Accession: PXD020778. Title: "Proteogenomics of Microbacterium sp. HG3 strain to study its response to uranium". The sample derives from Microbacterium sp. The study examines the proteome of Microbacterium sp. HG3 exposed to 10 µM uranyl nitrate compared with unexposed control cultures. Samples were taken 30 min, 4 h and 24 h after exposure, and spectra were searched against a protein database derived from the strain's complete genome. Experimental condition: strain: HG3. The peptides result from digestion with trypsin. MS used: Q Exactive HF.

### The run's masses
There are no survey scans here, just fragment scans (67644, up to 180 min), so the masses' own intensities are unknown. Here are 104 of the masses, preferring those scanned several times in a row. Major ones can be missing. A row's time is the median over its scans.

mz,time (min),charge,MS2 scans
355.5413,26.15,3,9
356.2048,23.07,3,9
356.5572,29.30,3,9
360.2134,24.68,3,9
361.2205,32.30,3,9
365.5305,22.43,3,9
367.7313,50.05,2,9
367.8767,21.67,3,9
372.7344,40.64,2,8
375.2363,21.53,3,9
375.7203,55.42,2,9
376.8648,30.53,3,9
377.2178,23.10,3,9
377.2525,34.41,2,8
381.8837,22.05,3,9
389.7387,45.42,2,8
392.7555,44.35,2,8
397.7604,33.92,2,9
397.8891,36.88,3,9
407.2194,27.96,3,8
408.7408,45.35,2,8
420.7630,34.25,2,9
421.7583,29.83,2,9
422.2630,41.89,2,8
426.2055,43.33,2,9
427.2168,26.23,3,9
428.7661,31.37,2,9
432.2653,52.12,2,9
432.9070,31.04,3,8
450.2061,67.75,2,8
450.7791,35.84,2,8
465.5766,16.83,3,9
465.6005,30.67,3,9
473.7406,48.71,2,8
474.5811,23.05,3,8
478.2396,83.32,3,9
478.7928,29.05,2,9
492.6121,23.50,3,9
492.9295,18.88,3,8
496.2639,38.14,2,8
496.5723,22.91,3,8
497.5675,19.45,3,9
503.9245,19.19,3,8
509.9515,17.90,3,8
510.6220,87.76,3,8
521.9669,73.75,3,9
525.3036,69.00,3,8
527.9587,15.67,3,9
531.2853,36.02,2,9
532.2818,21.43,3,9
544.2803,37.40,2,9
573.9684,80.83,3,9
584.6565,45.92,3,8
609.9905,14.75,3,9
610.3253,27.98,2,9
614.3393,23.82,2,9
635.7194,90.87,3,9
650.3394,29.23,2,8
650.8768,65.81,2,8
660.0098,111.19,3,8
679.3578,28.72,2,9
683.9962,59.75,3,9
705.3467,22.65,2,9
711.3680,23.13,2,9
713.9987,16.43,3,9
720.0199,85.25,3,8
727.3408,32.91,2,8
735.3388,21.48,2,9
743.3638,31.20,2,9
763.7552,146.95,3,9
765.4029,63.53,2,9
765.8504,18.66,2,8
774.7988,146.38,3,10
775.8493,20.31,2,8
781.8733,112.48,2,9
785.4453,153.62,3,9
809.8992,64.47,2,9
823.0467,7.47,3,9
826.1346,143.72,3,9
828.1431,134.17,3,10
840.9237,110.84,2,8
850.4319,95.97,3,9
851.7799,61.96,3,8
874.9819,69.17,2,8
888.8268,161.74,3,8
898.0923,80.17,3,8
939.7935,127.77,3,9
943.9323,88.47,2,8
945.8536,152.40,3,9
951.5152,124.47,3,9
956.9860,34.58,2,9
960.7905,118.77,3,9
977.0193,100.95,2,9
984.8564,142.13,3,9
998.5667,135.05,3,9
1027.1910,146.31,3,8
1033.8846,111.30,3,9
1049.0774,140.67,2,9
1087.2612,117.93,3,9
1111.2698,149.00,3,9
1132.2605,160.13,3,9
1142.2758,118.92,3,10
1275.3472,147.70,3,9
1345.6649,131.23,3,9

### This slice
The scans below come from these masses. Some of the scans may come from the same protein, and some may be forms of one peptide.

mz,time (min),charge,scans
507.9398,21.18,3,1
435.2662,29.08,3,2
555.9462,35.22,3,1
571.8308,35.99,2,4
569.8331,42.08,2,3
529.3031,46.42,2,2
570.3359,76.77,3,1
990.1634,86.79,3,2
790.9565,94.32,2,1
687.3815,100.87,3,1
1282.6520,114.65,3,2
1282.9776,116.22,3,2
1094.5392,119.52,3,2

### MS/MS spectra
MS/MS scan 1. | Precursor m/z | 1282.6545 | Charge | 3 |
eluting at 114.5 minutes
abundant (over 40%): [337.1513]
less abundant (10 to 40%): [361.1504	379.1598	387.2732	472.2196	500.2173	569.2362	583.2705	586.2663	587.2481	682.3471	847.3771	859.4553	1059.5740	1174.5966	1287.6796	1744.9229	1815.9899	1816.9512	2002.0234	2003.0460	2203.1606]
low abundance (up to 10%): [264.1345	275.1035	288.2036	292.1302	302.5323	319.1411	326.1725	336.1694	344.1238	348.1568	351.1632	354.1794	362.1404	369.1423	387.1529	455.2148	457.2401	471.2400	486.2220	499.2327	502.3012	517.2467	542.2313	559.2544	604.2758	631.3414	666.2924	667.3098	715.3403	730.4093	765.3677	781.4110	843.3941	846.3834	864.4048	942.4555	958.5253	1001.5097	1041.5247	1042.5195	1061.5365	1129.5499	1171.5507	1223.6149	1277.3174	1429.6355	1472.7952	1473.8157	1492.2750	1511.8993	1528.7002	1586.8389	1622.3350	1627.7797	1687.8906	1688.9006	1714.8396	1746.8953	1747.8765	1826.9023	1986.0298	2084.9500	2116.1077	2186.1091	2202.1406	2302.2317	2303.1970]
Sequence: QPQYSPYPVEEQVVSIWAGTNGKLDTVEVEDVLR
Match probability: 0.90
Next best: none
Peak assignments: 264.1345: int(QY-28), 288.2036: y2, 292.1302: int(QY), 326.1725: int(PVE), 336.1694: b3-18, 337.1513: b3-17, 348.1568: int(YSP), 354.1794: b3, 361.1504: int(QYS-18), 369.1423: int(EEQ-18), 379.1598: int(QYS), 387.1529: int(EEQ), 387.2732: y3, 455.2148: int(PVEE), 486.2220: int(VEEQ), 499.2327: b4-18, 500.2173: b4-17, 502.3012: y4, 517.2467: b4, 583.2705: int(PVEEQ), 586.2663: b5-18, 587.2481: b5-17, 604.2758: b5, 631.3414: y5, 682.3471: int(PVEEQV), 730.4093: y6, 846.3834: b7-18, 847.3771: b7-17, 859.4553: y7, 864.4048: b7, 958.5253: y8, 1001.5097: y18^2, 1042.5195: b9-18, 1059.5740: y9, 1171.5507: b10-18, 1174.5966: y10, 1287.6796: y11, 1429.6355: b12-17, 1472.7952: y13, 1528.7002: b13-17, 1586.8389: y14, 1627.7797: b14-17, 1687.8906: y15, 1688.9006: y15 isotope, 1744.9229: y16, 1746.8953: y31^2, 1826.9023: b16-18, 2002.0234: y18, 2202.1406: y20, 2203.1606: y20 isotope

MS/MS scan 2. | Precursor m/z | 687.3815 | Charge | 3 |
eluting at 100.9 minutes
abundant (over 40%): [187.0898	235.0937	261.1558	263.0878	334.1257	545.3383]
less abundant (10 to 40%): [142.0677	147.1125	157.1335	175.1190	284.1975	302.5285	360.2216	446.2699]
Sequence: MMAIVAPEKLDAFLAVVNK
Match probability: 0.90
Next best: none
Peak assignments: 147.1125: y1, 235.0937: a2, 261.1558: y2, 263.0878: b2, 284.1975: int(AIV), 334.1257: b3, 360.2216: y3

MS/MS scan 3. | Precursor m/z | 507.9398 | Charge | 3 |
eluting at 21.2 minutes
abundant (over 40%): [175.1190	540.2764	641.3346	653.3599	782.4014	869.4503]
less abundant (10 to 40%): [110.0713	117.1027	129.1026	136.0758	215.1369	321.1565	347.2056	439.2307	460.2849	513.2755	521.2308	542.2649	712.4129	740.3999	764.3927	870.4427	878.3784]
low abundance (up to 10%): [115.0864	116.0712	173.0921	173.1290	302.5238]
Sequence: VQREQVEITTYR
Match probability: 0.99
Next best: none
Protein: CCA tRNA nucleotidyltransferase (F6W70_17030, A0AAD3WZQ4, Microbacterium maritypicum)
Peak assignments: 136.0758: immonium Y, 175.1190: y1, 215.1369: int(IT), 321.1565: y2-17, 439.2307: y3, 513.2755: b4, 540.2764: y4, 542.2649: int(QREQ), 641.3346: b5, 653.3599: y5, 712.4129: a6, 740.3999: b6, 764.3927: y6-18, 782.4014: y6, 869.4503: b7

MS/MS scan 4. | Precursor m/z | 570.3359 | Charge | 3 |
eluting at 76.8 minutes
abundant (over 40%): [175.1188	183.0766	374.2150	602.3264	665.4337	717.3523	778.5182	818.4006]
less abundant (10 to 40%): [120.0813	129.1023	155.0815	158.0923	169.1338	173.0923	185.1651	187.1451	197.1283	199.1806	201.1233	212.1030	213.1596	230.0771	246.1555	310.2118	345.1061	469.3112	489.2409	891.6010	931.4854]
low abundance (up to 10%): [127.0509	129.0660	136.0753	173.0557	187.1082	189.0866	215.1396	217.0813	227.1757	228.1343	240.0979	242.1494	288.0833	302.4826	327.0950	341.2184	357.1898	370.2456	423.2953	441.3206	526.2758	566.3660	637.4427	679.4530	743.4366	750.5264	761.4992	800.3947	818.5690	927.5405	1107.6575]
Sequence: KLQVPVLITDLDQAR
Match probability: 0.99
Next best: none
Protein: 3-hydroxyacyl-CoA dehydrogenase (MLI01_19590, A0A4Y4B9V7, Microbacterium maritypicum)
Peak assignments: 158.0923: y1-17, 169.1338: int(VP-28), 175.1188: y1, 185.1651: int(VL-28), 187.1451: int(IT-28), 189.0866: int(TD-28), 197.1283: int(VP), 199.1806: int(LI-28), 213.1596: int(VL), 215.1396: int(IT), 217.0813: int(TD), 227.1757: int(LI), 228.1343: int(QV), 242.1494: int(LQ), 246.1555: y2, 310.2118: int(PVL), 341.2184: int(LQV), 357.1898: y3-17, 370.2456: b3, 374.2150: y3, 423.2953: int(PVLI), 441.3206: a4, 469.3112: b4, 489.2409: y4, 566.3660: b5, 602.3264: y5, 637.4427: a6, 665.4337: b6, 717.3523: y6, 750.5264: a7, 761.4992: b7-17, 778.5182: b7, 800.3947: y7-18, 818.4006: y7, 891.6010: b8, 931.4854: y8

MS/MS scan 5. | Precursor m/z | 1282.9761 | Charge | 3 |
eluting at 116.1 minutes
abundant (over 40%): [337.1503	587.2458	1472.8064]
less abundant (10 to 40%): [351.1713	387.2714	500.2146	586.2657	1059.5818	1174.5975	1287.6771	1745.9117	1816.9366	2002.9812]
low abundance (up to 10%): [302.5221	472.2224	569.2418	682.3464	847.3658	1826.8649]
Compared with scan 1, this peptide measures about 0.96 Da heavier. The peaks in common include scan 1's y3, y9, y10, y11 and y13. Shifted by that mass: that scan's y16 to 1745.9117, y18 to 2002.9812.
Sequence: QPQYSPYPVEEQVVSIWAGTN(+0.98)GKLDTVEVEDVLR
Match probability: 0.60
Next best: none
Peak assignments: 337.1503: b3-17, 387.2714: y3, 500.2146: b4-17, 586.2657: b5-18, 587.2458: b5-17, 682.3464: int(PVEEQV), 847.3658: b7-17, 1059.5818: y9, 1174.5975: y10, 1287.6771: y11, 1472.8064: y13, 1745.9117: y16, 1816.9366: y17, 1826.8649: b16-18, 2002.9812: y18

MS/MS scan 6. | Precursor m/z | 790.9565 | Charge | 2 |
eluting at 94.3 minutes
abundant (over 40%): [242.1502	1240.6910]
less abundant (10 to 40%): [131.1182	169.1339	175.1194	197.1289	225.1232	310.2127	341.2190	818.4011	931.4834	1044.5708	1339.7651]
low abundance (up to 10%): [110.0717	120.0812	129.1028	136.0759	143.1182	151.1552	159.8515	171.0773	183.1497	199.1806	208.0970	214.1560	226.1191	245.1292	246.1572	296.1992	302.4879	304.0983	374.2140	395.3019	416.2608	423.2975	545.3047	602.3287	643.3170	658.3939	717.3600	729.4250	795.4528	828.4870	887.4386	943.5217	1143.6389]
Compared with scan 4, the neutral mass is about 128.09 Da lighter. The peaks in common include that scan's y1, y2, y3, y5, y6, y7 and y8. Moved by the same mass: scan 4's b4 to 341.2190 (b3 here).
Sequence: LQVPVLITDLDQAR
Match probability: 0.99
Next best: none
Protein: 3-hydroxyacyl-CoA dehydrogenase (MLI01_19590, A0A4Y4B9V7, Microbacterium maritypicum)
Peak assignments: 169.1339: int(VP-28), 175.1194: y1, 197.1289: int(VP), 214.1560: a2, 225.1232: b2-17, 242.1502: b2, 246.1572: y2, 296.1992: int(VPV), 310.2127: int(PVL), 341.2190: b3, 374.2140: y3, 423.2975: int(PVLI), 602.3287: y5, 717.3600: y6, 818.4011: y7, 931.4834: y8, 1044.5708: y9, 1143.6389: y10, 1240.6910: y11, 1339.7651: y12
Likely also present: AAVEGLDEVDLTSQDVAIEIQR, charge 3, m/z 791.07; its peaks: 416.2608: y3, 545.3047: y4, 658.3939: y5, 729.4250: y6, 943.5217: y8

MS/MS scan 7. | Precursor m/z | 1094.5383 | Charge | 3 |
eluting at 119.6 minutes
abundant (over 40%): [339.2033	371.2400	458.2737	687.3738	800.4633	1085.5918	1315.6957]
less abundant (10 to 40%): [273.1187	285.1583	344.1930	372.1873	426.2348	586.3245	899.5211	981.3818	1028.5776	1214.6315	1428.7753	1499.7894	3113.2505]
Sequence: SATVTN(+0.98)YDEIDFSPIQALTEGEVITQSPVR
Match probability: 0.65
Next best: SATVTNYDEIDFSPIQALTEGEVITQSPVR as its M+1 isotope (prob. 0.15); SATVTNYDEIDFSPIQ(+0.98)ALTEGEVITQSPVR (prob. 0.10)
Protein: 3-hydroxyacyl-CoA dehydrogenase (MLI01_19590, A0A4Y4B9V7, Microbacterium maritypicum)
Peak assignments (top candidate): 285.1583: y5-17^2, 339.2033: int(PIQ), 344.1930: y6^2, 371.2400: y3, 426.2348: int(SPIQ), 458.2737: y4, 586.3245: y5, 687.3738: y6, 800.4633: y7, 899.5211: y8, 1028.5776: y9, 1085.5918: y10, 1214.6315: y11, 1315.6957: y12, 1428.7753: y13, 1499.7894: y14

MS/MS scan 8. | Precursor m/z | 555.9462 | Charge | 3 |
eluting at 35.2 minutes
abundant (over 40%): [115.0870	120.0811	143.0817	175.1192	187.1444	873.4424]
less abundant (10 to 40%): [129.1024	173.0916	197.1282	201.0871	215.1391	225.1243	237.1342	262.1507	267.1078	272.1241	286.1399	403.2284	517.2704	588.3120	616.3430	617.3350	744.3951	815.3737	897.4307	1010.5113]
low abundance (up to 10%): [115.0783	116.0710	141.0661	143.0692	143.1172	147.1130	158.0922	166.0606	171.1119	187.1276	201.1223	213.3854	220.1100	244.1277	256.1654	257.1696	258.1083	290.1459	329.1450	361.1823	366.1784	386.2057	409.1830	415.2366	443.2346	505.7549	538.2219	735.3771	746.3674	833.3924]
Sequence: AAELGDVHEQNVLDR
Match probability: 0.99
Next best: none
Peak assignments: 115.0870: a2, 143.0817: b2, 143.1172: int(LG-28), 158.0922: y1-17, 171.1119: int(LG), 173.0916: int(AE-28), 175.1192: y1, 201.0871: int(AE), 237.1342: int(VH), 244.1277: a3, 258.1083: int(EQ), 267.1078: int(HE), 272.1241: b3, 286.1399: int(LGD), 290.1459: y2, 366.1784: int(VHE), 386.2057: y3-17, 403.2284: y3, 409.1830: int(GDVH), 505.7549: y8^2, 616.3430: y5, 744.3951: y6, 873.4424: y7, 1010.5113: y8

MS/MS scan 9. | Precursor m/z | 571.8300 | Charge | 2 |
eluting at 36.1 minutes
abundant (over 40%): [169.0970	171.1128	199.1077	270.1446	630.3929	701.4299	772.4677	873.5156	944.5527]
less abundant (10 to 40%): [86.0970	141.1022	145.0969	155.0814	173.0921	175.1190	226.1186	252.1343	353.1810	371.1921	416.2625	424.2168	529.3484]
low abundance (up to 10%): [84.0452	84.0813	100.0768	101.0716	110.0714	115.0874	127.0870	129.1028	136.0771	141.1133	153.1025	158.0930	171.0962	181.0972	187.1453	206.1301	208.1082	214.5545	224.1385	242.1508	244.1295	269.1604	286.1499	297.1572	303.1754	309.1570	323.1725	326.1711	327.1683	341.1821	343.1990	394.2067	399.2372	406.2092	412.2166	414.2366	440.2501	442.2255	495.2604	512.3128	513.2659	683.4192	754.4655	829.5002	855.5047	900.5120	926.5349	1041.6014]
Sequence: TPATAATILQR
Match probability: 0.99
Next best: none
Protein: 3-hydroxyacyl-CoA dehydrogenase (MLI01_19590, A0A4Y4B9V7, Microbacterium maritypicum)
Peak assignments: 84.0452: immonium Q-17, 86.0970: immonium L/I, 101.0716: immonium Q, 141.1022: int(PA-28), 145.0969: int(AT-28), 155.0814: int(AT-18), 158.0930: y1-17, 169.0970: int(PA), 171.1128: a2, 173.0921: int(AT), 175.1190: y1, 181.0972: b2-18, 199.1077: b2, 226.1186: int(ATA-18), 242.1508: a3, 244.1295: int(ATA), 252.1343: b3-18, 270.1446: b3, 286.1499: y2-17, 303.1754: y2, 341.1821: int(PATA), 343.1990: a4, 353.1810: b4-18, 371.1921: b4, 399.2372: y3-17, 412.2166: int(PATAA), 414.2366: a5, 416.2625: y3, 424.2168: b5-18, 442.2255: b5, 495.2604: b6-18, 513.2659: b6, 529.3484: y4, 630.3929: y5, 683.4192: y6-18, 701.4299: y6, 772.4677: y7, 855.5047: y8-18, 873.5156: y8, 926.5349: y9-18, 944.5527: y9, 1041.6014: y10

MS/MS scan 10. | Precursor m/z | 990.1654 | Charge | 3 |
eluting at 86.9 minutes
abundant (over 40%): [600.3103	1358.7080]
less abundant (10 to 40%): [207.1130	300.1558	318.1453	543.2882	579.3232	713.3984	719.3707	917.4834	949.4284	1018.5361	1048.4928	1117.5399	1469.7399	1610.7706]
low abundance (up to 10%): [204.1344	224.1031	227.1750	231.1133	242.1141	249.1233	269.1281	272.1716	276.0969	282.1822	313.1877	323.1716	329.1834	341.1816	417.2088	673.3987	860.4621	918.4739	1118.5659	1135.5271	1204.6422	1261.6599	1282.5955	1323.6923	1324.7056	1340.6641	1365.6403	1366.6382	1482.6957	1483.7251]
Sequence: FGDKTAVDDVSFTVQPGSVTGFLGPNGAGK
Match probability: 0.99
Next best: none
Peak assignments: 204.1344: y2, 224.1031: int(PGS-18), 231.1133: int(FT-18), 242.1141: int(PGS), 249.1233: int(FT), 329.1834: int(TVQ), 341.1816: int(PGSV), 543.2882: y6, 600.3103: y7, 713.3984: y8, 719.3707: b7, 860.4621: y9, 917.4834: y10, 949.4284: b9, 1018.5361: y11, 1048.4928: b10, 1135.5271: b11, 1204.6422: y13, 1261.6599: y14, 1282.5955: b12, 1358.7080: y15, 1365.6403: b13-18, 1366.6382: b13-18 isotope, 1469.7399: y16-17, 1610.7706: b15

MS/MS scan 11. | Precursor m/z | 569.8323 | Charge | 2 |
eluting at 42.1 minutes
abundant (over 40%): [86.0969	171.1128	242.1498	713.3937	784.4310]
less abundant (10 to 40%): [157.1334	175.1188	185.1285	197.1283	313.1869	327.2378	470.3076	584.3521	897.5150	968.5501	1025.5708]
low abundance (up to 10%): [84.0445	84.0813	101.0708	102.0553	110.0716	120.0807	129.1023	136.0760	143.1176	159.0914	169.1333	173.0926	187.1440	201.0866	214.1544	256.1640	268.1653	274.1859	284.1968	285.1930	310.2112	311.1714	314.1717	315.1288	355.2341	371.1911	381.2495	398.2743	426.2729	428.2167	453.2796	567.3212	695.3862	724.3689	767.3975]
Sequence: LGALAENPVVR
Match probability: 0.99
Next best: none
Protein: CCA tRNA nucleotidyltransferase (F6W70_17030, A0AAD3WZQ4, Microbacterium maritypicum)
Peak assignments: 84.0445: immonium E-18, 86.0969: immonium L/I, 102.0553: immonium E, 143.1176: a2, 157.1334: int(AL-28), 169.1333: int(PV-28), 171.1128: b2, 173.0926: int(AE-28), 175.1188: y1, 185.1285: int(AL), 197.1283: int(PV), 201.0866: int(AE), 214.1544: a3, 242.1498: b3, 256.1640: int(ALA), 274.1859: y2, 311.1714: int(NPV), 313.1869: int(GALA), 314.1717: int(LAE), 315.1288: int(AEN), 327.2378: a4, 355.2341: b4, 398.2743: a5, 426.2729: b5, 428.2167: int(LAEN), 453.2796: y4-17, 470.3076: y4, 567.3212: y5-17, 584.3521: y5, 695.3862: y6-18, 713.3937: y6, 767.3975: y7-17, 784.4310: y7, 897.5150: y8, 968.5501: y9, 1025.5708: y10

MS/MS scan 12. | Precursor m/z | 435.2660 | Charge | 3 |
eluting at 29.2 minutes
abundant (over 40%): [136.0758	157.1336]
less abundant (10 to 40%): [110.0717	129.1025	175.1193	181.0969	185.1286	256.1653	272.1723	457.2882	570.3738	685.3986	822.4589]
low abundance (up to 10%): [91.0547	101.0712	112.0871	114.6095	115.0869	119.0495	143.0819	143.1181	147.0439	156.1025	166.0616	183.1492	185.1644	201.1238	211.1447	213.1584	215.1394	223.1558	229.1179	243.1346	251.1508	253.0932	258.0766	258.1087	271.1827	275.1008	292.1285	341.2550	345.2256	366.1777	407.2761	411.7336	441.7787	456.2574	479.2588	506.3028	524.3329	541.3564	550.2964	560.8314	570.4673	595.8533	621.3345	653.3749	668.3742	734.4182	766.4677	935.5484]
Sequence: IAALLHDIGKPR
Match probability: 0.99
Next best: none
Protein: CCA tRNA nucleotidyltransferase (F6W70_17030, A0AAD3WZQ4, Microbacterium maritypicum)
Peak assignments: 110.0717: immonium H, 112.0871: immonium R-17, 115.0869: int(AA-28), 143.0819: int(AA), 157.1336: a2, 175.1193: y1, 185.1286: b2, 201.1238: int(DI-28), 223.1558: int(LH-28), 229.1179: int(DI), 251.1508: int(LH), 253.0932: int(HD), 256.1653: b3, 272.1723: y2, 366.1777: int(LHD), 411.7336: y7^2, 457.2882: y4, 479.2588: int(LLHD), 570.3738: y5, 595.8533: y11^2, 668.3742: y6-17, 685.3986: y6, 734.4182: b7, 822.4589: y7, 935.5484: y8

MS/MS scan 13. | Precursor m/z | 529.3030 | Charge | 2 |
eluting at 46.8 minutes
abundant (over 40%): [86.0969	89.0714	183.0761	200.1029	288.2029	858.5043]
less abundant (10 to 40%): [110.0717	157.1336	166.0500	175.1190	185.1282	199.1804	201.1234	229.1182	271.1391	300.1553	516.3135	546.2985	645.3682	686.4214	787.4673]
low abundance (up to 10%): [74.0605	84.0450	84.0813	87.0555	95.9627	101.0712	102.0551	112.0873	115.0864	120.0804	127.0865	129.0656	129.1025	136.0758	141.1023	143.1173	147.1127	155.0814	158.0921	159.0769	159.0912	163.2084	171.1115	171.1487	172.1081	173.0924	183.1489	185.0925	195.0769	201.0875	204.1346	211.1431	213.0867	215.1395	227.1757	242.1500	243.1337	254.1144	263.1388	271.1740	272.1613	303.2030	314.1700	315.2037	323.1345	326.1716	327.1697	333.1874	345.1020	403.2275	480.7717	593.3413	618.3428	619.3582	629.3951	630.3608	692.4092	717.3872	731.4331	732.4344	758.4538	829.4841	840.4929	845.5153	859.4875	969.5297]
Sequence: AQATGIIDLR
Match probability: 0.99
Next best: none
Peak assignments: 74.0605: immonium T, 84.0450: immonium Q-17, 86.0969: immonium L/I, 101.0712: immonium Q, 112.0873: immonium R-17, 143.1173: int(GI-28), 155.0814: int(AT-18), 158.0921: y1-17, 159.0769: int(TG), 171.1115: int(GI), 172.1081: a2, 173.0924: int(AT), 175.1190: y1, 183.0761: b2-17, 199.1804: int(II-28), 200.1029: b2, 201.1234: int(ID-28), 227.1757: int(II), 229.1182: int(ID), 254.1144: b3-17, 271.1391: b3, 271.1740: y2-17, 272.1613: int(TGI), 288.2029: y2, 315.2037: y5^2, 403.2275: y3, 516.3135: y4, 629.3951: y5, 686.4214: y6, 787.4673: y7, 840.4929: y8-18, 858.5043: y8, 969.5297: y9-17

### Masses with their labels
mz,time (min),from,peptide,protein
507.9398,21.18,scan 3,VQREQVEITTYR,CCA tRNA nucleotidyltransferase (A0AAD3WZQ4)
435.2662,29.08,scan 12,IAALLHDIGKPR,CCA tRNA nucleotidyltransferase (A0AAD3WZQ4)
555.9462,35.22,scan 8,AAELGDVHEQNVLDR,-
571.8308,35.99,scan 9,TPATAATILQR,3-hydroxyacyl-CoA dehydrogenase (A0A4Y4B9V7)
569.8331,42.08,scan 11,LGALAENPVVR,CCA tRNA nucleotidyltransferase (A0AAD3WZQ4)
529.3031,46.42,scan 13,AQATGIIDLR,-
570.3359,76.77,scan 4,KLQVPVLITDLDQAR,3-hydroxyacyl-CoA dehydrogenase (A0A4Y4B9V7)
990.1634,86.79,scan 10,FGDKTAVDDVSFTVQPGSVTGFLGPNGAGK,-
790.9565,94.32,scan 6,LQVPVLITDLDQAR,3-hydroxyacyl-CoA dehydrogenase (A0A4Y4B9V7)
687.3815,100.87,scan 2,MMAIVAPEKLDAFLAVVNK,-
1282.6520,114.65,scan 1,QPQYSPYPVEEQVVSIWAGTNGKLDTVEVEDVLR,-
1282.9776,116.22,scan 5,QPQYSPYPVEEQVVSIWAGTN(+0.98)GKLDTVEVEDVLR (uncertain),-
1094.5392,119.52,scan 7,SATVTN(+0.98)YDEIDFSPIQALTEGEVITQSPVR (uncertain),3-hydroxyacyl-CoA dehydrogenase (A0A4Y4B9V7)

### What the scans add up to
- Scans 3, 11 and 12: 3 peptides of CCA tRNA nucleotidyltransferase (F6W70_17030, A0AAD3WZQ4, Microbacterium maritypicum). These scans cover residues 11-21, 89-100 and 290-301 of its 475 residues.
- Scans 4, 6, 7 and 9: 4 peptides of 3-hydroxyacyl-CoA dehydrogenase (MLI01_19590, A0A4Y4B9V7, Microbacterium maritypicum). These scans cover residues 2-31, 367-381 and 638-648 of its 718 residues.